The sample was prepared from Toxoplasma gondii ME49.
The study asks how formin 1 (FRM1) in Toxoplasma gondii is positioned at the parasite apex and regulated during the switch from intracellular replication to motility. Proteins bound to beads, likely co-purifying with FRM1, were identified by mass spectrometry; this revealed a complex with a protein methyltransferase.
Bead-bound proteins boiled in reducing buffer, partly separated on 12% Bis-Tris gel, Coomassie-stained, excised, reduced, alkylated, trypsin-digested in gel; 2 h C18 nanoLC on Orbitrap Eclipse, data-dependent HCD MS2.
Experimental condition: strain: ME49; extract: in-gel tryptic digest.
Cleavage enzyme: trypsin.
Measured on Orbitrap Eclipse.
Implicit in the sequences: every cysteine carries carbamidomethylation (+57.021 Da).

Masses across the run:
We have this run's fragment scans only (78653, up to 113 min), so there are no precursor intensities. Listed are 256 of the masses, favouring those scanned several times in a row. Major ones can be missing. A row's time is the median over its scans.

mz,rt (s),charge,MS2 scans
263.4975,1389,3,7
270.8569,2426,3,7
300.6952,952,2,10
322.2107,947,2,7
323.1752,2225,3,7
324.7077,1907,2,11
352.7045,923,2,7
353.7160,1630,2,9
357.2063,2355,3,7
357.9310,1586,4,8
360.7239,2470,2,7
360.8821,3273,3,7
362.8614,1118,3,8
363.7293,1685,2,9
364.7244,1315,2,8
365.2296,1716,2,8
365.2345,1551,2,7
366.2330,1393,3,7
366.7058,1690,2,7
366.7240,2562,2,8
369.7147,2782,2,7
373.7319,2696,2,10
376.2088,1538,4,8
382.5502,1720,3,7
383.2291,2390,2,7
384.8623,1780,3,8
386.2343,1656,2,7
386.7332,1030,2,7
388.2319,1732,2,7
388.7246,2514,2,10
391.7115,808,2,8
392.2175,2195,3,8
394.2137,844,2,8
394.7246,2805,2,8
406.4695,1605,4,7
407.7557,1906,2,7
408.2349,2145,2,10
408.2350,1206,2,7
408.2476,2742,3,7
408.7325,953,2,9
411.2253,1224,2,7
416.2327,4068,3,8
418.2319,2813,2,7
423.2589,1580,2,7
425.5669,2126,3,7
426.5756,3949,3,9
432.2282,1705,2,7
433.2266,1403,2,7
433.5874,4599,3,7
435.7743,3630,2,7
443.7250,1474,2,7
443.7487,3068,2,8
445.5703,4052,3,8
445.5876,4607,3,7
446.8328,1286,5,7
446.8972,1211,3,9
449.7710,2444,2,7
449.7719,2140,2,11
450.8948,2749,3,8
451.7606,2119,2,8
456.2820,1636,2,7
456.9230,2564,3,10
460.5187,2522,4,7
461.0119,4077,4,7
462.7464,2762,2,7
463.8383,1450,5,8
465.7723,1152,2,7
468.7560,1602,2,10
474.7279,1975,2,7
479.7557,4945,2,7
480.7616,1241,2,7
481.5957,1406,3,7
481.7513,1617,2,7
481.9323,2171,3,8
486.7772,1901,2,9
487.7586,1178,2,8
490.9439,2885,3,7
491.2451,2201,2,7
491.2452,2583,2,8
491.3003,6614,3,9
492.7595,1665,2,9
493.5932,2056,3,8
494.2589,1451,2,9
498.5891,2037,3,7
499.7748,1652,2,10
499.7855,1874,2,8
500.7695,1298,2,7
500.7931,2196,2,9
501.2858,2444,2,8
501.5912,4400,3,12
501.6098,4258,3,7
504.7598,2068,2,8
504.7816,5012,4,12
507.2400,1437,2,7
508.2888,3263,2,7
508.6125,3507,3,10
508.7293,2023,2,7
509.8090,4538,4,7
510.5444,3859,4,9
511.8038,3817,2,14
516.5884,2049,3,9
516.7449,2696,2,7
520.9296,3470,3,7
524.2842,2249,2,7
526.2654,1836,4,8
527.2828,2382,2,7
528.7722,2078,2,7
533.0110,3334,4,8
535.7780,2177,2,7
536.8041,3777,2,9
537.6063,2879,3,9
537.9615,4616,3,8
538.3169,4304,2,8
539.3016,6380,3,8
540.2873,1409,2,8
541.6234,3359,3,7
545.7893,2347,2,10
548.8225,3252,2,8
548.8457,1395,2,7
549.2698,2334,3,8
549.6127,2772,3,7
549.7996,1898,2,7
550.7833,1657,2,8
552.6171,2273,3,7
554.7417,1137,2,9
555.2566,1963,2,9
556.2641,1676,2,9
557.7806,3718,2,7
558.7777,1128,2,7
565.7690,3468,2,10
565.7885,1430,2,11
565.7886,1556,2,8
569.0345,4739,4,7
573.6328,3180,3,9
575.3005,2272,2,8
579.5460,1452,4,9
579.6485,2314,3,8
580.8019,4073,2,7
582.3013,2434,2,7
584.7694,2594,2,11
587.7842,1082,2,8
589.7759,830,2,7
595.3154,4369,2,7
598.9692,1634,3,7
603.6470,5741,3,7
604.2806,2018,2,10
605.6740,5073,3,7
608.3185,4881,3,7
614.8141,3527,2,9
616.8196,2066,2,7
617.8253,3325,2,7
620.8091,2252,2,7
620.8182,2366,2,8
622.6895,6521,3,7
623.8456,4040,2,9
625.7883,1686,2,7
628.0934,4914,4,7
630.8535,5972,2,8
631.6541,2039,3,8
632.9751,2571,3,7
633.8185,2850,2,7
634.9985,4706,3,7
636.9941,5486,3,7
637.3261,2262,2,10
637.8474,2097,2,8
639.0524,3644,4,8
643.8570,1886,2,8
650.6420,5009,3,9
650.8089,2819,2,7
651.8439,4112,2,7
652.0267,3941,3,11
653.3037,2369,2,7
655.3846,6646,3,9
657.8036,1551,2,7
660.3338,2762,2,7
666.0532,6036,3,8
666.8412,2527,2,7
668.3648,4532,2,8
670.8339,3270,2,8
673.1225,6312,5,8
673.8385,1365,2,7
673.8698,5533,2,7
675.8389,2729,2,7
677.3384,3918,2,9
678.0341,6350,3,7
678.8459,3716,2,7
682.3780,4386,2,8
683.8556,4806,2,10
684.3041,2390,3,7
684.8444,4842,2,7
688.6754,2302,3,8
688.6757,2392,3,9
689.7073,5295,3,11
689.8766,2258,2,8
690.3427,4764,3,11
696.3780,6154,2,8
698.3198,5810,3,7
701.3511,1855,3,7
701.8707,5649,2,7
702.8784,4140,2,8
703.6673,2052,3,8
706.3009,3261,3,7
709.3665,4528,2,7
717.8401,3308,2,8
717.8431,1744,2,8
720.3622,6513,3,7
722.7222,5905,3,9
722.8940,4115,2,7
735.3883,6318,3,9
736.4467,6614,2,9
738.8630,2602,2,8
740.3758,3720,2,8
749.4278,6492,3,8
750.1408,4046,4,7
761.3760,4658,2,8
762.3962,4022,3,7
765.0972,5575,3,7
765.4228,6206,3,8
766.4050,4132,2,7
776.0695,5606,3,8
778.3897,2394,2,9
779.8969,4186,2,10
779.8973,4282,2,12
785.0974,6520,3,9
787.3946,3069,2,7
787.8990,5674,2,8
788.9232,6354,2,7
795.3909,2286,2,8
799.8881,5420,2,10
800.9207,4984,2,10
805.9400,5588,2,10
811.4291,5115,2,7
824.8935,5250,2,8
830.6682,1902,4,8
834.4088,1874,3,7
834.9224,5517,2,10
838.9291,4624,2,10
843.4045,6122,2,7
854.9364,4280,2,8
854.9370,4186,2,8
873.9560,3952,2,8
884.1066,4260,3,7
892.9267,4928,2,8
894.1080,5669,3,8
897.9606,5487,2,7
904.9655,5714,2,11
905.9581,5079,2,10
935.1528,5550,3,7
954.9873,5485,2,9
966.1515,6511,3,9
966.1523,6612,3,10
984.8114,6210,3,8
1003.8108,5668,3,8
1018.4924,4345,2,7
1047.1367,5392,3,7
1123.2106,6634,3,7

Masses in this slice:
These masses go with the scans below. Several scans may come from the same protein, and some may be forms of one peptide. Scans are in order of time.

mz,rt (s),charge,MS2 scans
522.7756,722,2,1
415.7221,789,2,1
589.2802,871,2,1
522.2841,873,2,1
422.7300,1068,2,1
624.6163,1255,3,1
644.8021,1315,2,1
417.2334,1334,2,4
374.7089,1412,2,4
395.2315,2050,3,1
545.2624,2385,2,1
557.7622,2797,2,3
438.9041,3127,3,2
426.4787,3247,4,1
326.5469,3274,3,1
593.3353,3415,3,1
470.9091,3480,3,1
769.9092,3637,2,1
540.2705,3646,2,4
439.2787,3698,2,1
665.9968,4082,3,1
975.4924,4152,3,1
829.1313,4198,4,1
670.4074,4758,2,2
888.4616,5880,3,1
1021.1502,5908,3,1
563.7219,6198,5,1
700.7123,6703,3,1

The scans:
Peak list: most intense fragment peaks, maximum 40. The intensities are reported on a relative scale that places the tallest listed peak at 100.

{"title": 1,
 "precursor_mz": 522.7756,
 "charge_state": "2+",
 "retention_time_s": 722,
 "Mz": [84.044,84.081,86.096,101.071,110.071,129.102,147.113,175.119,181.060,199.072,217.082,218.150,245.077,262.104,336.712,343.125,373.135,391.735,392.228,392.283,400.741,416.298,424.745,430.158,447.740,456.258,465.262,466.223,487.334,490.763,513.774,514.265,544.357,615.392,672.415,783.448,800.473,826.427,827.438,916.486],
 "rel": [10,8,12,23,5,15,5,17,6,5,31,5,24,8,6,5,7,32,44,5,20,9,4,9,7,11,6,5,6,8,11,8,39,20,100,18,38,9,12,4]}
Peak annotations:
mz,ion
84.044,immonium E-H2O
84.081,immonium K-NH3
86.096,immonium L/I
101.071,immonium Q
175.119,y1
217.082,a2
245.077,b2
336.712,y7++
373.135,b3
392.228,y8-NH3++
400.741,y8++
416.298,y3
430.158,b4
456.258,y9-H2O++
465.262,y9++
487.334,y4
513.774,prec-H2O++
514.265,prec-NH3++
544.357,y5
615.392,y6
672.415,y7
783.448,y8-NH3
800.473,y8
Best match: DEQGAGALKR (0.99)
From: Uncharacterized protein (TGME49_226660, S8F0Z2)

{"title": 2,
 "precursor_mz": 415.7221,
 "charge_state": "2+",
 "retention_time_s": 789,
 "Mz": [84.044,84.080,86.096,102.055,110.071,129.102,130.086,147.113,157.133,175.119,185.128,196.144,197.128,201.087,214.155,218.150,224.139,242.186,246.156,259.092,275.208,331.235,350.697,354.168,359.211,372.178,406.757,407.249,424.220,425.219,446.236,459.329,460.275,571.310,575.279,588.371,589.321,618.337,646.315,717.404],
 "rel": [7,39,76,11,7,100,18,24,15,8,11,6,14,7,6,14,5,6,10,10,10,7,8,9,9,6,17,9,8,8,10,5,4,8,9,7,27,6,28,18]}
Peak annotations:
mz,ion
84.044,immonium E-H2O
86.096,immonium L/I
102.055,immonium E
157.133,a2
175.119,y1
185.128,b2
246.156,y2
446.236,y4
575.279,y5
646.315,y6
Best match: LAAEAEAR (0.99)
From: Uncharacterized protein (TGME49_226660, S8F0Z2)

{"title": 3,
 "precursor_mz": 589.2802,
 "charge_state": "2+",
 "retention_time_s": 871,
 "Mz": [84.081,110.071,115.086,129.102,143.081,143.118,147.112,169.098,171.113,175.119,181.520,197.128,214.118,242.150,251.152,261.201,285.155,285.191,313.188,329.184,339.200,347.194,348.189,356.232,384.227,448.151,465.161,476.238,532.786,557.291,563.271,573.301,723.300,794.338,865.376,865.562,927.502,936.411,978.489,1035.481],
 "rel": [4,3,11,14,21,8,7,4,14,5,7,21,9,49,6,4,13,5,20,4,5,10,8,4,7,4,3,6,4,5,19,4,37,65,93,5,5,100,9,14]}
Peak annotations:
mz,ion
84.081,immonium K-NH3
115.086,a2
129.102,y1-H2O
143.081,b2
143.118,internal-AV-CO
147.112,y1
171.113,internal-AV
214.118,internal-AAA
242.150,b3
285.191,a4
313.188,b4
329.184,y3-H2O
347.194,y3
356.232,a5
384.227,b5
448.151,internal-ACSE
476.238,y4
563.271,y5
723.300,y6
794.338,y7
865.376,y8
936.411,y9
1035.481,y10
Best match: AAVAAACSEAEK (0.99)
From: Uncharacterized protein (TGME49_226660, S8F0Z2)

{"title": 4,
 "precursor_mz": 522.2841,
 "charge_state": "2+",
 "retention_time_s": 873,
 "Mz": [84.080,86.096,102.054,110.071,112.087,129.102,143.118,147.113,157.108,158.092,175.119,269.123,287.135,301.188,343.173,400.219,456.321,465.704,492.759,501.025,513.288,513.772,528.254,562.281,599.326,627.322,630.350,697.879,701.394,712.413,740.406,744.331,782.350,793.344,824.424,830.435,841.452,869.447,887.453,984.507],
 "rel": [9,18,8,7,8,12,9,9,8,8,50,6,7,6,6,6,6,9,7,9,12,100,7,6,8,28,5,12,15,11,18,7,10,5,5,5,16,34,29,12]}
Peak annotations:
mz,ion
86.096,immonium L/I
102.054,immonium E
112.087,immonium R-NH3
157.108,y1-H2O
158.092,y1-NH3
175.119,y1
287.135,y2-NH3
343.173,b3
400.219,y3-NH3
513.772,prec-NH3++
528.254,b6
599.326,a7
627.322,b7
630.350,y6
701.394,y7
712.413,a8
740.406,b8
830.435,y8
841.452,a9
869.447,b9
887.453,y9
Best match: RGEAGGVLER (0.99)
From: Uncharacterized protein (TGME49_226660, S8F0Z2)

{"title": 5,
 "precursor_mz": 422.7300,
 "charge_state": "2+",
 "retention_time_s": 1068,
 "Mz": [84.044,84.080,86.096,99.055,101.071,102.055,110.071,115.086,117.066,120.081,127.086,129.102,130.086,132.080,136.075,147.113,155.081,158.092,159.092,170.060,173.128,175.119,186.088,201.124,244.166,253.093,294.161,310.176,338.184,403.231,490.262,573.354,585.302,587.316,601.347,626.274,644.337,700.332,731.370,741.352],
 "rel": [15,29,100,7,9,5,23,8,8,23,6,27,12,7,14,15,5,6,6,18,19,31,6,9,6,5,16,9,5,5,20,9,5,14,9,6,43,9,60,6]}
Peak annotations:
mz,ion
84.044,immonium E-H2O
86.096,immonium L/I
102.055,immonium E
127.086,internal-GP-CO
155.081,internal-GP
158.092,y1-NH3
173.128,a2
175.119,y1
201.124,b2
294.161,y5++
403.231,y3
490.262,y4
587.316,y5
644.337,y6
731.370,y7
Best match: LSGPSVER (0.99)
From: Uncharacterized protein (TGME49_226660, S8F0Z2)

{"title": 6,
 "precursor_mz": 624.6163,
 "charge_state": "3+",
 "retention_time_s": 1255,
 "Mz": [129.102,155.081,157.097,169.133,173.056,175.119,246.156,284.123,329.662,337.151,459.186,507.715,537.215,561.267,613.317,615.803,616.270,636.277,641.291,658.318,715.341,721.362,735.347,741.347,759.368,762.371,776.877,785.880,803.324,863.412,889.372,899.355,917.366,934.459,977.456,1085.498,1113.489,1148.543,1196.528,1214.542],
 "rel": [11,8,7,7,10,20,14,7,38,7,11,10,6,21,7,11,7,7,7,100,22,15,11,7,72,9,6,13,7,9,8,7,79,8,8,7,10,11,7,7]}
Peak annotations:
mz,ion
155.081,internal-PG
173.056,b2
175.119,y1
246.156,y2
284.123,internal-PGE
329.662,y6++
459.186,b8++
507.715,b9++
561.267,y5
613.317,y11++
641.291,y6-NH3
658.318,y6
721.362,y13++
741.347,y7-H2O
759.368,y7
776.877,y14-H2O++
785.880,y14++
803.324,b7
889.372,a8
899.355,b8-H2O
917.366,b8
1085.498,a10
1113.489,b10
1196.528,b11-H2O
1214.542,b11
Best match: DGEETDRNPVTPGEEAR (0.99)
From: Uncharacterized protein (TGME49_226660, S8F0Z2)

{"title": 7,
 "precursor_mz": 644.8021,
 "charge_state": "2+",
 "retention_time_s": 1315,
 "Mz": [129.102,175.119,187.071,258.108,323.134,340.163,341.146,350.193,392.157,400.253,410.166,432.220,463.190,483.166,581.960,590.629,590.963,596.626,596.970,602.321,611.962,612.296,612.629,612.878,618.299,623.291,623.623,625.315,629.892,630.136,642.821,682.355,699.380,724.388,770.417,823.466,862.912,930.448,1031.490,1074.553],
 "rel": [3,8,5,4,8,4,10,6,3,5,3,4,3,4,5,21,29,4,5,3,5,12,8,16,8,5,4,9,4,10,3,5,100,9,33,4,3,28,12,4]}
Peak annotations:
mz,ion
175.119,y1
187.071,b2
258.108,b3
341.146,b4-H2O
350.193,y6++
432.220,y3
602.321,y5
682.355,y6-NH3
699.380,y6
770.417,y7
930.448,y8
1031.490,y9
Best match: EGATCAPGLQER (0.99)
From: Uncharacterized protein (TGME49_226660, S8F0Z2)

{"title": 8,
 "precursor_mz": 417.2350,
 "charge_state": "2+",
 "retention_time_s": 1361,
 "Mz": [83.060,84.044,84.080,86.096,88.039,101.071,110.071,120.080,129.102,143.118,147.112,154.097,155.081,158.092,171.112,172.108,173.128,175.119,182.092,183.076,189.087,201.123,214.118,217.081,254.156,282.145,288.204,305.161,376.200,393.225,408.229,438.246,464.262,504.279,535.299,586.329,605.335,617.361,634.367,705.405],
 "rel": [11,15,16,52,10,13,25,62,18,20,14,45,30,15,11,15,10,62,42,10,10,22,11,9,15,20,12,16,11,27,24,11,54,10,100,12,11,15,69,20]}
Peak annotations:
mz,ion
84.044,immonium Q-NH3
101.071,a1
120.080,immonium F
143.118,internal-AV-CO
158.092,y1-NH3
171.112,internal-AV
172.108,a2
175.119,y1
182.092,b2-H2O
183.076,b2-NH3
214.118,internal-AAA
282.145,b3-NH3
305.161,y2-NH3
376.200,y3-NH3
393.225,y3
408.229,prec-H2O++
464.262,y4
535.299,y5
634.367,y6
705.405,y7
Best match: QAVAAAFR (0.99)
From: Uncharacterized protein (TGME49_226660, S8F0Z2)

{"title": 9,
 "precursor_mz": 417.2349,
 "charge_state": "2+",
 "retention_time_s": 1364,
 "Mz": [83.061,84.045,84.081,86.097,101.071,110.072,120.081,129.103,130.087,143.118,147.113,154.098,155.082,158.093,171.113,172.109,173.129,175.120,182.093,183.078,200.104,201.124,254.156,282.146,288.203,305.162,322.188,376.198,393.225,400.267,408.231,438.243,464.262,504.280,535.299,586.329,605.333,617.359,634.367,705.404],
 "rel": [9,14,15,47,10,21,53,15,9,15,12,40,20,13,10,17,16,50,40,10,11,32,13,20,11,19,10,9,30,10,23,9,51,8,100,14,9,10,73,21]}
The same precursor as scan 8 and at about the same time. Shared peaks include that scan's y1, y3, y4, y5, y6 and y7.
Peak annotations:
mz,ion
84.045,immonium Q-NH3
101.071,a1
120.081,immonium F
143.118,internal-AV-CO
158.093,y1-NH3
171.113,internal-AV
172.109,a2
175.120,y1
182.093,b2-H2O
183.078,b2-NH3
200.104,b2
282.146,b3-NH3
305.162,y2-NH3
322.188,y2
376.198,y3-NH3
393.225,y3
408.231,prec-H2O++
464.262,y4
535.299,y5
634.367,y6
705.404,y7
Best match: QAVAAAFR (0.99)
From: Uncharacterized protein (TGME49_226660, S8F0Z2)

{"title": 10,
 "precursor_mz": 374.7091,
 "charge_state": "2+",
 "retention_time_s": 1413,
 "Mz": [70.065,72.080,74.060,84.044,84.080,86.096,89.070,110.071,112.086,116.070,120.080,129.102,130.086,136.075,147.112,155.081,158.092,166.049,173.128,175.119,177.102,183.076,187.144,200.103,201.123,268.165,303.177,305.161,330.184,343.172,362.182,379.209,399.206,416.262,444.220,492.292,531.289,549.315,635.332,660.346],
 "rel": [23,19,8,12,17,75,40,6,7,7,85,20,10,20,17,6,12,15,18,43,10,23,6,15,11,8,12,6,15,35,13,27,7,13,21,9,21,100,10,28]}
Peak annotations:
mz,ion
84.044,immonium Q-NH3
86.096,immonium L/I
112.086,immonium R-NH3
120.080,immonium F
158.092,y1-NH3
175.119,y1
183.076,b2-NH3
200.103,b2
305.161,y2-NH3
362.182,y3-NH3
379.209,y3
492.292,y4
549.315,y5
660.346,y6-NH3
Best match: AQGLGFR (0.98)
From: RNA recognition motif-containing protein (TGME49_283740, S8F870)

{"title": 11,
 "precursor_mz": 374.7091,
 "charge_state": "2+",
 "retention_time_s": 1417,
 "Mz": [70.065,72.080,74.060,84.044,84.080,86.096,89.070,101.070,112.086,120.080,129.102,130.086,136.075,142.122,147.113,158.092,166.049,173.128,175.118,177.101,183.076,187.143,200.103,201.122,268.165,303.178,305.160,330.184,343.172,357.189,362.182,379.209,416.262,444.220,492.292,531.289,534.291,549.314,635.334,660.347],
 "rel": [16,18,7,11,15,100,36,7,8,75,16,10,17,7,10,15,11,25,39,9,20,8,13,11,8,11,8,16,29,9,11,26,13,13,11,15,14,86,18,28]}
The same precursor as scan 10 and at about the same time. The peaks in common include scan 10's b2, y1, y3, y4 and y5.
Peak annotations:
mz,ion
84.044,immonium Q-NH3
86.096,immonium L/I
101.070,immonium Q
112.086,immonium R-NH3
120.080,immonium F
158.092,y1-NH3
175.118,y1
183.076,b2-NH3
200.103,b2
305.160,y2-NH3
362.182,y3-NH3
379.209,y3
492.292,y4
549.314,y5
660.347,y6-NH3
Best match: AQGLGFR (0.99)
From: RNA recognition motif-containing protein (TGME49_283740, S8F870)

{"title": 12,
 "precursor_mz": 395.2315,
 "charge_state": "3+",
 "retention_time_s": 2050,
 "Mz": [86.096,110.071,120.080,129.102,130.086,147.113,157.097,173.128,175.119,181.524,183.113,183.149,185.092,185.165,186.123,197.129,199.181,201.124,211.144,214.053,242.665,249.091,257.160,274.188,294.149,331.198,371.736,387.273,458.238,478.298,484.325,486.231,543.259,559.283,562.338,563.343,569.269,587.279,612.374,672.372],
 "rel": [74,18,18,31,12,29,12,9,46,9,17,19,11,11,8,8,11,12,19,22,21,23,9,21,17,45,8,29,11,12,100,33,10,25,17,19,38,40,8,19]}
Peak annotations:
mz,ion
86.096,immonium L/I
175.119,y1
183.149,internal-LP-CO
211.144,internal-LP
242.665,y4++
257.160,y2-NH3
274.188,y2
387.273,y3
458.238,a4
484.325,y4
486.231,b4
559.283,a5
569.269,b5-H2O
587.279,b5
Best match: AREETLPLVR (0.99)
From: Uncharacterized protein (TGME49_226660, S8F0Z2)

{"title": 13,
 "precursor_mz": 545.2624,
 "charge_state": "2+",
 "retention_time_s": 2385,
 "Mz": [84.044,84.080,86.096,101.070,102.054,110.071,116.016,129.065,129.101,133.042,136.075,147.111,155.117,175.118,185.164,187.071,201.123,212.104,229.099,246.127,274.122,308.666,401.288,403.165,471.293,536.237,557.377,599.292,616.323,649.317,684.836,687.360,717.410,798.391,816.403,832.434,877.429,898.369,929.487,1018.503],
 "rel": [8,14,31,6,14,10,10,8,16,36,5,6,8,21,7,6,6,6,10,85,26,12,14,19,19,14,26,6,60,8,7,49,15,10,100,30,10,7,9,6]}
Peak annotations:
mz,ion
84.044,immonium E-H2O
86.096,immonium L/I
102.054,immonium E
133.042,a1
175.118,y1
246.127,a2
274.122,b2
308.666,y5++
403.165,b3
599.292,y5-NH3
616.323,y5
687.360,y6
798.391,y7-H2O
816.403,y7
929.487,y8
Best match: CLEAPCALR (0.99)
From: Uncharacterized protein (TGME49_226660, S8F0Z2)

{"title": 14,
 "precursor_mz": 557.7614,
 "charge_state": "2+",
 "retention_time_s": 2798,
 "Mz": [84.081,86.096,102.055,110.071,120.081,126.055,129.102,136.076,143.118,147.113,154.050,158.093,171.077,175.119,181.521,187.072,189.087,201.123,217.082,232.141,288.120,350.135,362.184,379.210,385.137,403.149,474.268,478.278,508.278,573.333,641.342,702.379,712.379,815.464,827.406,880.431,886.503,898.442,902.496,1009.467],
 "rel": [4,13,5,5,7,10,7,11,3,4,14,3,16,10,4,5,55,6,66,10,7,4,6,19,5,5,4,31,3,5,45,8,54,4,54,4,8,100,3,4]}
Peak annotations:
mz,ion
102.055,immonium E
120.081,immonium F
136.076,immonium Y
158.093,y1-NH3
175.119,y1
187.072,internal-AD
189.087,a2
217.082,b2
232.141,y2
288.120,b3
350.135,internal-DAY
362.184,y3-NH3
379.210,y3
385.137,b4-H2O
403.149,b4
478.278,y4
641.342,y5
712.379,y6
827.406,y7
880.431,y8-H2O
898.442,y8
1009.467,y9-H2O
Best match: SEADAYVFGR (0.99)
From: Uncharacterized protein (TGME49_226660, S8F0Z2)

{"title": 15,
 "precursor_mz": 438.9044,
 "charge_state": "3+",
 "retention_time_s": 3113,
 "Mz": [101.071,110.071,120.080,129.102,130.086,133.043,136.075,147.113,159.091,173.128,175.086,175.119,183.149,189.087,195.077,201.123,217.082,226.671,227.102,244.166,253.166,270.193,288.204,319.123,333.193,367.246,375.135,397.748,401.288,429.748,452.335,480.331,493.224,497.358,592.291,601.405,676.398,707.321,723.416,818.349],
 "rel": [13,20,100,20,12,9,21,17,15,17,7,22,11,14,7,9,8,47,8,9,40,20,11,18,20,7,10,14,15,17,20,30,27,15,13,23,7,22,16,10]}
Peak annotations:
mz,ion
101.071,immonium Q
129.102,y1-H2O
130.086,y1-NH3
133.043,immonium C(cam)
147.113,y1
159.091,immonium W
175.119,b3-H2O++
253.166,b2-NH3
270.193,b2
333.193,y2
367.246,b3
375.135,internal-DVC
452.335,a4
480.331,b4
493.224,y3
592.291,y4
707.321,y5
723.416,b6
818.349,y6-NH3
Best match: LRPLQDVCWK (0.99)
From: RbAp48 (TGME49_264820, S8G7S1)

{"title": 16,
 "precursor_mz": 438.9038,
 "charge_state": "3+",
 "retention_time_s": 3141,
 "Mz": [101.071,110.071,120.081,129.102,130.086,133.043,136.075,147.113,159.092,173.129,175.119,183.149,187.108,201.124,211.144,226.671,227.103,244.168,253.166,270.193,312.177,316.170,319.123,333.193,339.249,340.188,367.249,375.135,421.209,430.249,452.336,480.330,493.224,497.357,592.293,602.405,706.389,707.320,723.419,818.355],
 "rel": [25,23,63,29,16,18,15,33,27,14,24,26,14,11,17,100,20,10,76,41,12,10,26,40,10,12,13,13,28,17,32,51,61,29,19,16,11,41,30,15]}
Same precursor as scan 15 and at about the same time. Recurring here: that scan's b3, b4, b6, y1, y2, y3, y4 and y5.
Peak annotations:
mz,ion
101.071,immonium Q
129.102,y1-H2O
130.086,y1-NH3
133.043,immonium C(cam)
147.113,y1
159.092,immonium W
175.119,b3-H2O++
183.149,internal-PL-CO
211.144,internal-PL
253.166,b2-NH3
270.193,b2
316.170,y2-NH3
333.193,y2
339.249,a3
367.249,b3
375.135,internal-DVC
452.336,a4
480.330,b4
493.224,y3
592.293,y4
706.389,b6-NH3
707.320,y5
723.419,b6
818.355,y6-NH3
Best match: LRPLQDVCWK (0.99)
From: RbAp48 (TGME49_264820, S8G7S1)

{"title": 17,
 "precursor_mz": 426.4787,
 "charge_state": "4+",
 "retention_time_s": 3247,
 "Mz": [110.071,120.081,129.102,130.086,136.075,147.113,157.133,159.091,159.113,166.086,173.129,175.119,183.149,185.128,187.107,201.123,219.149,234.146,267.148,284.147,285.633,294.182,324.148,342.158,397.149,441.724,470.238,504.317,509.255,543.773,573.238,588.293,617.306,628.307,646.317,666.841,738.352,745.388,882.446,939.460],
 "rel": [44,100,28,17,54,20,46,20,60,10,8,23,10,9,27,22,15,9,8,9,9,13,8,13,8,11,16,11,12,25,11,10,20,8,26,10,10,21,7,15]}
Peak annotations:
mz,ion
110.071,immonium H
120.081,immonium F
129.102,y1-H2O
130.086,y1-NH3
147.113,y1
157.133,a2
159.113,internal-SV-CO
173.129,internal-LS-CO
185.128,b2
187.107,internal-SV
201.123,internal-LS
234.146,y2
342.158,internal-FGH
441.724,y8++
470.238,y9++
509.255,y5
543.773,y10++
617.306,y11++
628.307,y6-H2O
646.317,y6
666.841,y12++
745.388,y7
882.446,y8
939.460,y9
Best match: ALSVVFFGHVHSTSSK (0.99)
From: Uncharacterized protein (TGME49_226660, S8F0Z2)

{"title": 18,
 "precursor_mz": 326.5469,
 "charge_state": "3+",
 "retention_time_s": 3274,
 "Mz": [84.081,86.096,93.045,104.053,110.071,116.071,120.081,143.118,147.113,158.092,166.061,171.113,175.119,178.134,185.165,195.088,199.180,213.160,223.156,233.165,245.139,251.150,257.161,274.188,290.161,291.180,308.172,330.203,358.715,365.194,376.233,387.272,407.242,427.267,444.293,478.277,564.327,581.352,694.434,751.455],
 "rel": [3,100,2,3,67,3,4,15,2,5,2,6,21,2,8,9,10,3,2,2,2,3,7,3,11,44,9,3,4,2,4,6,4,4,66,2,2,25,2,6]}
Peak annotations:
mz,ion
86.096,immonium L/I
110.071,immonium H
143.118,internal-LG-CO
158.092,y1-NH3
171.113,internal-LG
175.119,y1
185.165,internal-LV-CO
195.088,internal-HG
199.180,a2
213.160,internal-LV
223.156,internal-LH-CO
251.150,internal-LH
257.161,y2-NH3
274.188,y2
291.180,y5++
308.172,internal-GLH
365.194,internal-GLHG
376.233,y7++
387.272,y3
407.242,internal-HGLV
427.267,y4-NH3
444.293,y4
564.327,y5-NH3
581.352,y5
694.434,y6
751.455,y7
Best match: LLGLHGLVR (0.99)
From: Uncharacterized protein (TGME49_226660, S8F0Z2)

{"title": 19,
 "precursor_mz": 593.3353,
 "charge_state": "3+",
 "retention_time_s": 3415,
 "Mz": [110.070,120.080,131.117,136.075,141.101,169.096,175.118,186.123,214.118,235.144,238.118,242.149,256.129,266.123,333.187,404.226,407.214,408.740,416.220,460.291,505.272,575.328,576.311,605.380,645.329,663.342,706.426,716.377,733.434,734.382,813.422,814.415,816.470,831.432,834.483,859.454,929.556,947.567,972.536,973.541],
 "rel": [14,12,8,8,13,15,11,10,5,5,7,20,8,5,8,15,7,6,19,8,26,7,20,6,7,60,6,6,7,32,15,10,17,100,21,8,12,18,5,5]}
Peak annotations:
mz,ion
110.070,immonium H
141.101,internal-PA-CO
169.096,internal-PA
175.118,y1
238.118,internal-PAS-H2O
242.149,b2
256.129,internal-PAS
266.123,internal-HQ
333.187,y3
404.226,y4
407.214,y9-H2O++
408.740,b7-H2O++
416.220,y9++
505.272,y5
576.311,y6
605.380,b5
645.329,y7-H2O
663.342,y7
716.377,y8-H2O
733.434,b6
734.382,y8
813.422,y9-H2O
814.415,y9-NH3
816.470,b7-H2O
831.432,y9
834.483,b7
929.556,b8-H2O
947.567,b8
Best match: LQLLHQTLPASATAASR (0.99)
From: Uncharacterized protein (TGME49_226660, S8F0Z2)

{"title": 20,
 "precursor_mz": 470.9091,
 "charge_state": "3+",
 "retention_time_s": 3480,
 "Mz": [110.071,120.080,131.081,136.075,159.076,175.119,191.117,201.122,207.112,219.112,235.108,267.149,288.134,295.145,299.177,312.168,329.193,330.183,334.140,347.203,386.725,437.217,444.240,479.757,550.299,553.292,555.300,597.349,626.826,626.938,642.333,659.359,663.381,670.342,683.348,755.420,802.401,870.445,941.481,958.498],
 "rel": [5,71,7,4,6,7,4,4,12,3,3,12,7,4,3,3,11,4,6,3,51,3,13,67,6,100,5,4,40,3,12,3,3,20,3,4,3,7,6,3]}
Peak annotations:
mz,ion
120.080,immonium F
131.081,a2
159.076,b2
175.119,y1
191.117,internal-FA-CO
201.122,internal-LS
207.112,internal-SF-CO
219.112,internal-FA
235.108,internal-SF
267.149,internal-FF-CO
288.134,b3-H2O
295.145,internal-FF
312.168,y3-NH3
329.193,y3
330.183,y6++
334.140,internal-FAD
386.725,y7++
444.240,y8++
479.757,y9++
553.292,y10++
555.300,y5-NH3
626.826,y11++
642.333,y6-NH3
659.359,y6
670.342,y12++
755.420,y7-NH3
870.445,y8-NH3
941.481,y9-NH3
Best match: ASFFADLSSRPGR (0.99)
From: Uncharacterized protein (TGME49_226660, S8F0Z2)

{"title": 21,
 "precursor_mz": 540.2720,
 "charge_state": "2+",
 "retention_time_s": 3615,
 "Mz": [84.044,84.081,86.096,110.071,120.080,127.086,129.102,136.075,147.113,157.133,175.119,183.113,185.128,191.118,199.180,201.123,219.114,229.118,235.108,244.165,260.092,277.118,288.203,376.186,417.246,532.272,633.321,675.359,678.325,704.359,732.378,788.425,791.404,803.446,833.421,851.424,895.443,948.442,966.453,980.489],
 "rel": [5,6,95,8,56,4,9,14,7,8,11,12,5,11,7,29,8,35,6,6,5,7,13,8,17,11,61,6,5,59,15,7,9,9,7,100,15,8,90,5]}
Peak annotations:
mz,ion
84.044,immonium E-H2O
86.096,immonium L/I
120.080,immonium F
175.119,y1
191.118,internal-FA-CO
201.123,a2
219.114,internal-FA
229.118,b2
288.203,y2
376.186,b3
417.246,y3
532.272,y4
633.321,y5
704.359,y6
833.421,y7-H2O
851.424,y7
948.442,y8-H2O
966.453,y8
Best match: IDFATDELR (0.99)
From: RNA recognition motif-containing protein (TGME49_283740, S8F870)

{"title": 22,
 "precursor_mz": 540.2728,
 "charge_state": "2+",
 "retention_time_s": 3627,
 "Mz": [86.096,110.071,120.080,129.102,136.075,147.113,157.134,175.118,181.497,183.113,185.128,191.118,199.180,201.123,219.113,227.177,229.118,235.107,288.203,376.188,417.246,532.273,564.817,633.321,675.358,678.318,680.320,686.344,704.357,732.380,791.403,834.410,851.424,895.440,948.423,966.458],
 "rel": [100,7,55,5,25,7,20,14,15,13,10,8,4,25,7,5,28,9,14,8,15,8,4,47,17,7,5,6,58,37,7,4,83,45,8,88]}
The same precursor as scan 21 and at about the same time. Recurring here: that scan's y1, y2, y3, y4, y5, y6, y7 and y8.
Peak annotations:
mz,ion
86.096,immonium L/I
120.080,immonium F
175.118,y1
191.118,internal-FA-CO
201.123,a2
219.113,internal-FA
229.118,b2
288.203,y2
376.188,b3
417.246,y3
532.273,y4
633.321,y5
686.344,y6-H2O
704.357,y6
851.424,y7
966.458,y8
Best match: IDFATDELR (0.99)
From: RNA recognition motif-containing protein (TGME49_283740, S8F870)

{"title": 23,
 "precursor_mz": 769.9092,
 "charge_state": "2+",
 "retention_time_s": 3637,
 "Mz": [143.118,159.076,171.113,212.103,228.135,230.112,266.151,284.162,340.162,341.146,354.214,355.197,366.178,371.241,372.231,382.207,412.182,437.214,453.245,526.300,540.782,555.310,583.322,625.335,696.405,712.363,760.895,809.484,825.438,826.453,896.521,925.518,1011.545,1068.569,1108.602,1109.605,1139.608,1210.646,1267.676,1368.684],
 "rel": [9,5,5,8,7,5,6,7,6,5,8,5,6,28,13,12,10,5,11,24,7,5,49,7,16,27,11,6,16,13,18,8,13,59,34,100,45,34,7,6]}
Peak annotations:
mz,ion
143.118,a2
159.076,internal-GT
171.113,b2
212.103,internal-GPG
228.135,b3
230.112,internal-GTA
354.214,y4-H2O
355.197,y4-NH3
382.207,b5-H2O
453.245,b6-H2O
526.300,y6
583.322,y7
696.405,y8
809.484,y9
896.521,y10
1011.545,y11
1068.569,y12
1139.608,y13
1210.646,y14
Best match: GLGTAAGDSLLGPGPGAK (0.99)
From: RNA recognition motif-containing protein (TGME49_283740, S8F870)

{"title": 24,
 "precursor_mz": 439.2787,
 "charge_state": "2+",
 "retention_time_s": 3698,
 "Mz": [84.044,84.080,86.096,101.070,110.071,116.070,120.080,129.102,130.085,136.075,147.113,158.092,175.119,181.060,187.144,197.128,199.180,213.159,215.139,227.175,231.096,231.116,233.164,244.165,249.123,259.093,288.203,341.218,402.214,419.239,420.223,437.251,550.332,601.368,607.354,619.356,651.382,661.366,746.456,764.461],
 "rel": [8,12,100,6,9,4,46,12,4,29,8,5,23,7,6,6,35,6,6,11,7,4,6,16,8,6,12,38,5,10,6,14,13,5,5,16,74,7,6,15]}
Peak annotations:
mz,ion
86.096,immonium L/I
136.075,immonium Y
158.092,y1-NH3
175.119,y1
187.144,internal-LT-CO
197.128,internal-LT-H2O
199.180,a2
215.139,internal-LT
227.175,b2
419.239,y3-H2O
420.223,y3-NH3
437.251,y3
550.332,y4
651.382,y5
746.456,y6-H2O
764.461,y6
Best match: LLTLYVR (0.95)
From: Uncharacterized protein (TGME49_226660, S8F0Z2)

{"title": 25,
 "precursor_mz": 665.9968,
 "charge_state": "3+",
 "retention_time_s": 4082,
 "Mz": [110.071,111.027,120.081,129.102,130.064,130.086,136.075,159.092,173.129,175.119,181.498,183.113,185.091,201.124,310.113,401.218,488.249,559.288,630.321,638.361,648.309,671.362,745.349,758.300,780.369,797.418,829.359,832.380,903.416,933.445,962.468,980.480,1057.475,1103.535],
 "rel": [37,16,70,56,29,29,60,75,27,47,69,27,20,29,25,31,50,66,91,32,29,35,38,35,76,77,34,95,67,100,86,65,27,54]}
Peak annotations:
mz,ion
110.071,immonium H
173.129,internal-LS-CO
175.119,y1
183.113,internal-LS-H2O
185.091,internal-SP
201.124,internal-LS
401.218,y3
488.249,y4
559.288,y5
630.321,y6
745.349,y7
780.369,b7
832.380,y8
903.416,y9
962.468,b9-H2O
980.480,b9
1103.535,y11
Best match: SEHAQNLLSLASDAASPER (0.99)
From: Uncharacterized protein (TGME49_226660, S8F0Z2)

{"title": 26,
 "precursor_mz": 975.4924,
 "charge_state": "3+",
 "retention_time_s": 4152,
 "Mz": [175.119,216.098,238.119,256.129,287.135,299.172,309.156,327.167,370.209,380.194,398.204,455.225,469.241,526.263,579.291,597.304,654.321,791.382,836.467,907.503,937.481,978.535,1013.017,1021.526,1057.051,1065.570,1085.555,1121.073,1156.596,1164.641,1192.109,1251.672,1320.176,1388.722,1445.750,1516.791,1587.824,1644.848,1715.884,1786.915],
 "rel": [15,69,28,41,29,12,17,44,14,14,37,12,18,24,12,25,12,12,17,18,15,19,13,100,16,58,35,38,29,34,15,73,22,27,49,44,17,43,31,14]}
Peak annotations:
mz,ion
175.119,y1
216.098,b2
238.119,internal-APS-H2O
256.129,internal-APS
287.135,b3
299.172,internal-LQG
327.167,internal-APSA
398.204,internal-PSAAA
455.225,internal-PASAAG
469.241,internal-PSAAAA
836.467,y7
907.503,y8
937.481,y20++
978.535,y9
1013.017,y22-NH3++
1021.526,y22++
1057.051,y23++
1065.570,y10
1085.555,y24++
1121.073,y25++
1156.596,y26++
1164.641,y11
1192.109,y27++
1251.672,y12
1388.722,y13
1445.750,y14
1516.791,y15
1587.824,y16
1644.848,y17
1715.884,y18
1786.915,y19
Best match: SQAPSAAAAGAPASAAGAAGHSVSAASLQGLYR (0.99)
From: RbAp48 (TGME49_264820, S8G7S1)

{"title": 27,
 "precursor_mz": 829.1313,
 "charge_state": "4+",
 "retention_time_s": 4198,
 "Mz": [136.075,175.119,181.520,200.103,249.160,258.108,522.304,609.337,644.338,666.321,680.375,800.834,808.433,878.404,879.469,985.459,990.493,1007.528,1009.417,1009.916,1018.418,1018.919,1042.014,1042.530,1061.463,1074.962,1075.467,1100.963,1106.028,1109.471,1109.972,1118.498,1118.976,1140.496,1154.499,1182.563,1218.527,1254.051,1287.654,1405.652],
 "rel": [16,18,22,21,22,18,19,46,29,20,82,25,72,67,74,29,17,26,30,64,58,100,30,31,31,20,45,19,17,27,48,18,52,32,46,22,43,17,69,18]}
Peak annotations:
mz,ion
175.119,y1
200.103,internal-AQ
258.108,b3
522.304,y4
609.337,y5
680.375,y6
800.834,b15++
808.433,y7
879.469,y8
990.493,y9-NH3
1007.528,y9
1009.417,b20-H2O++
1009.916,b20-H2O++ iso1
1018.418,b20++
1018.919,b20++ iso1
1074.962,b21++
1075.467,b21++ iso1
1109.471,b22-H2O++
1109.972,b22-H2O++ iso1
1140.496,b11-H2O
Best match: EAGGETDEGRRDPDDSSFGGLSAQAQASSFIR (0.90)
From: Uncharacterized protein (TGME49_226660, S8F0Z2)

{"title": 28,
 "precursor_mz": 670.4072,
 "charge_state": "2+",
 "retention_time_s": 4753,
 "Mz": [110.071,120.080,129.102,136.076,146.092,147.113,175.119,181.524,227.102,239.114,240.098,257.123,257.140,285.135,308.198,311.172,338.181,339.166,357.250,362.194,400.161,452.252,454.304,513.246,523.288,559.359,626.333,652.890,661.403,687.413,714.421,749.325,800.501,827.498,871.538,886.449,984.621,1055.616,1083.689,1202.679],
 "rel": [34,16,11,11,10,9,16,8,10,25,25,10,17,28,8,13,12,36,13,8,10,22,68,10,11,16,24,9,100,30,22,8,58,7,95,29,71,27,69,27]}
Peak annotations:
mz,ion
175.119,y1
239.114,b2-H2O
240.098,b2-NH3
257.123,b2
338.181,b3-H2O
339.166,b3-NH3
452.252,b4-NH3
523.288,b5-NH3
559.359,y5
661.403,prec-H2O++
687.413,y6
800.501,y7
871.538,y8
984.621,y9
1083.689,y10
Best match: QQVLALQSALLR (0.99)
From: RNA recognition motif-containing protein (TGME49_283740, S8F870)
Probable co-eluting peptide: HFDILPYPPLK, charge 2, m/z 670.38; its peaks: y1 147.113, b2 285.135, y3 357.250, b3 400.161, y4 454.304, b4 513.246, b5 626.333, y6 714.421, y7 827.498, b7 886.449, y9 1055.616, y10 1202.679

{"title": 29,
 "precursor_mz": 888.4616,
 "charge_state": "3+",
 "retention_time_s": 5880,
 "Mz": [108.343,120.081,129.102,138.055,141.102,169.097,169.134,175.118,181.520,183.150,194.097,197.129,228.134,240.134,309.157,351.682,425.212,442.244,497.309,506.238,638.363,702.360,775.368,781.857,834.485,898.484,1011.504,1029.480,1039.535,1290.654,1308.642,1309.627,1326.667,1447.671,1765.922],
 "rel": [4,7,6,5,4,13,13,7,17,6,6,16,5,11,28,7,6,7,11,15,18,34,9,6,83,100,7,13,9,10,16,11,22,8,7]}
Peak annotations:
mz,ion
141.102,internal-PA-CO
169.097,internal-PA
169.134,internal-PV-CO
175.118,y1
197.129,internal-PV
228.134,b3
240.134,internal-PAA
351.682,y6++
442.244,y4-CH4SO
497.309,b6
506.238,y4
638.363,y6-CH4SO
702.360,y6
834.485,y8-CH4SO
898.484,y8
1029.480,b12
1308.642,b15-H2O
1326.667,b15
1765.922,b20
Best match: GGLLGVDGESGSPSLPAASLPVPVPSM[Oxidation]R (0.90)
From: Uncharacterized protein (TGME49_226660, S8F0Z2)

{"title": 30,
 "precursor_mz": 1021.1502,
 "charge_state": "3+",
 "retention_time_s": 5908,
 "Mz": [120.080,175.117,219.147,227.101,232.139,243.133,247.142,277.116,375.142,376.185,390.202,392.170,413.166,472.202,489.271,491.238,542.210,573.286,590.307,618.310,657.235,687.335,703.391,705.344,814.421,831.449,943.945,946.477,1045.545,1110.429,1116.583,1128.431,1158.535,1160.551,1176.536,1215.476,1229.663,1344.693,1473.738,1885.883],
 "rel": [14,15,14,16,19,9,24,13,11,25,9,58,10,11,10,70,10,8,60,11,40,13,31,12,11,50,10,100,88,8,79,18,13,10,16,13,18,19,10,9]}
Peak annotations:
mz,ion
120.080,immonium F
175.117,y1
219.147,a2
227.101,internal-PE
232.139,y2
243.133,internal-EL
247.142,b2
277.116,internal-FE
375.142,y3-NH3
376.185,b3
390.202,internal-FEL
392.170,y3
413.166,internal-PEGE
472.202,internal-PETGS
489.271,b4
491.238,y4
542.210,internal-PEGEE
573.286,y5-NH3
590.307,y5
618.310,b5
657.235,internal-PEGEED
687.335,b6-H2O
703.391,y6
705.344,b6
814.421,y7-NH3
831.449,y7
946.477,y8
1045.545,y9
1116.583,y10
1158.535,b11-H2O
1176.536,b11
1229.663,y11
1344.693,y12
1473.738,y13
1885.883,y17
Best match: VFELESPETGSPEGEEDLAVDQLVVCGR (0.99)
From: Uncharacterized protein (TGME49_226660, S8F0Z2)

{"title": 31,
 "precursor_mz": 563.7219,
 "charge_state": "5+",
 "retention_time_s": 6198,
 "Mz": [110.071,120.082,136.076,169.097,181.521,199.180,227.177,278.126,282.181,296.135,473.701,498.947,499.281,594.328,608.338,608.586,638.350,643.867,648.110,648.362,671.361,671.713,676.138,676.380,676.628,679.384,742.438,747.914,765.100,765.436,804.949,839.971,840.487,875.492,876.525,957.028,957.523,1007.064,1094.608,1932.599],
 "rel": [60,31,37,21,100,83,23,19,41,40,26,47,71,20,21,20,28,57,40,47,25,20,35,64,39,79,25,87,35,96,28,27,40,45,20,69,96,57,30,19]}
Peak annotations:
mz,ion
110.071,immonium H
136.076,immonium Y
169.097,internal-PA
199.180,a2
227.177,b2
278.126,internal-SAH-H2O
282.181,internal-PAL
296.135,internal-SAH
498.947,y13+++
499.281,y13+++ iso1
594.328,y10++
638.350,y17+++
643.867,y11++
671.361,y18+++
679.384,y12++
747.914,y13++
765.100,y21+++
839.971,y15++
875.492,y16++
957.028,y17++
957.523,y17++ iso1
Best match: LLSAHPALVYAALHAVYLLGSPRPER (0.90)
From: RNA recognition motif-containing protein (TGME49_283740, S8F870)

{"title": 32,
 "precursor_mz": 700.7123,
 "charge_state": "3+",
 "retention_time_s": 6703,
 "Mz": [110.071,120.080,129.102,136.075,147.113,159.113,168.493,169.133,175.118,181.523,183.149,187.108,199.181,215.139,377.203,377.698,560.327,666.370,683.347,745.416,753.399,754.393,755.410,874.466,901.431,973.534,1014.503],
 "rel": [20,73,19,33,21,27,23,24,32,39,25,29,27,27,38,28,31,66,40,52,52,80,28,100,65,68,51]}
Peak annotations:
mz,ion
110.071,immonium H
120.080,immonium F
159.113,internal-SV-CO
175.118,y1
187.108,internal-SV
377.698,b7++
683.347,b6
745.416,y7
754.393,b7
874.466,y8
901.431,b8
973.534,y9
1014.503,b9
Best match: HADVFLAM[Oxidation]LLVESVAALER (0.90)
From: Uncharacterized protein (TGME49_226660, S8F0Z2)

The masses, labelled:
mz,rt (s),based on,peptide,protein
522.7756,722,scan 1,DEQGAGALKR,Uncharacterized protein (S8F0Z2)
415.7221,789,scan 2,LAAEAEAR,Uncharacterized protein (S8F0Z2)
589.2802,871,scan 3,AAVAAACSEAEK,Uncharacterized protein (S8F0Z2)
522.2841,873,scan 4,RGEAGGVLER,Uncharacterized protein (S8F0Z2)
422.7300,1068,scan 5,LSGPSVER,Uncharacterized protein (S8F0Z2)
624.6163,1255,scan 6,DGEETDRNPVTPGEEAR,Uncharacterized protein (S8F0Z2)
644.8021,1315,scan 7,EGATCAPGLQER,Uncharacterized protein (S8F0Z2)
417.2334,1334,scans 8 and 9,QAVAAAFR,Uncharacterized protein (S8F0Z2)
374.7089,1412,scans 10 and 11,AQGLGFR,RNA recognition motif-containing protein (S8F870)
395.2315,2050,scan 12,AREETLPLVR,Uncharacterized protein (S8F0Z2)
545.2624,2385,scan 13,CLEAPCALR,Uncharacterized protein (S8F0Z2)
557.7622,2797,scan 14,SEADAYVFGR,Uncharacterized protein (S8F0Z2)
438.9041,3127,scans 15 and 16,LRPLQDVCWK,RbAp48 (S8G7S1)
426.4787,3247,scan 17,ALSVVFFGHVHSTSSK,Uncharacterized protein (S8F0Z2)
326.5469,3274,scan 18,LLGLHGLVR,Uncharacterized protein (S8F0Z2)
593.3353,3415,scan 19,LQLLHQTLPASATAASR,Uncharacterized protein (S8F0Z2)
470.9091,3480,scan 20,ASFFADLSSRPGR,Uncharacterized protein (S8F0Z2)
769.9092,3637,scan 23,GLGTAAGDSLLGPGPGAK,RNA recognition motif-containing protein (S8F870)
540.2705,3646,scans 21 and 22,IDFATDELR,RNA recognition motif-containing protein (S8F870)
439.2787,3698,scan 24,LLTLYVR,Uncharacterized protein (S8F0Z2)
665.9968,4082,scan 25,SEHAQNLLSLASDAASPER,Uncharacterized protein (S8F0Z2)
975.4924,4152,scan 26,SQAPSAAAAGAPASAAGAAGHSVSAASLQGLYR,RbAp48 (S8G7S1)
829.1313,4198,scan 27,EAGGETDEGRRDPDDSSFGGLSAQAQASSFIR,Uncharacterized protein (S8F0Z2)
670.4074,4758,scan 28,QQVLALQSALLR,RNA recognition motif-containing protein (S8F870)
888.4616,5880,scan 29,GGLLGVDGESGSPSLPAASLPVPVPSM[Oxidation]R,Uncharacterized protein (S8F0Z2)
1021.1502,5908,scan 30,VFELESPETGSPEGEEDLAVDQLVVCGR,Uncharacterized protein (S8F0Z2)
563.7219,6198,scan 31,LLSAHPALVYAALHAVYLLGSPRPER,RNA recognition motif-containing protein (S8F870)
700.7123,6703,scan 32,HADVFLAM[Oxidation]LLVESVAALER,Uncharacterized protein (S8F0Z2)

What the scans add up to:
- Scans 1, 2, 3, 4, 5, 6, 7, 8, 9, 12, 13, 14, 17, 18, 19, 20, 24, 25, 27, 29, 30 and 32: 21 peptides of Uncharacterized protein (TGME49_226660, S8F0Z2). These scans cover residues 287-294, 306-333, 336-364, 457-468, 498-507, 674-701, 819-827, 1161-1170, 1205-1221, 1509-1516, 1519-1537, 1572-1579, 1629-1677, 1746-1754, 1881-1887, 1973-1982, 2065-2074, 2136-2147 and 2153-2171 of its 3735 residues.
- Scans 10, 11, 21, 22, 23, 28 and 31: 5 peptides of RNA recognition motif-containing protein (TGME49_283740, S8F870). These scans cover residues 88-96, 131-148, 165-171, 220-245 and 597-608 of its 615 residues.
- Scans 15, 16 and 26: 2 peptides of RbAp48 (TGME49_264820, S8G7S1). These scans cover residues 426-458 and 701-710 of its 914 residues.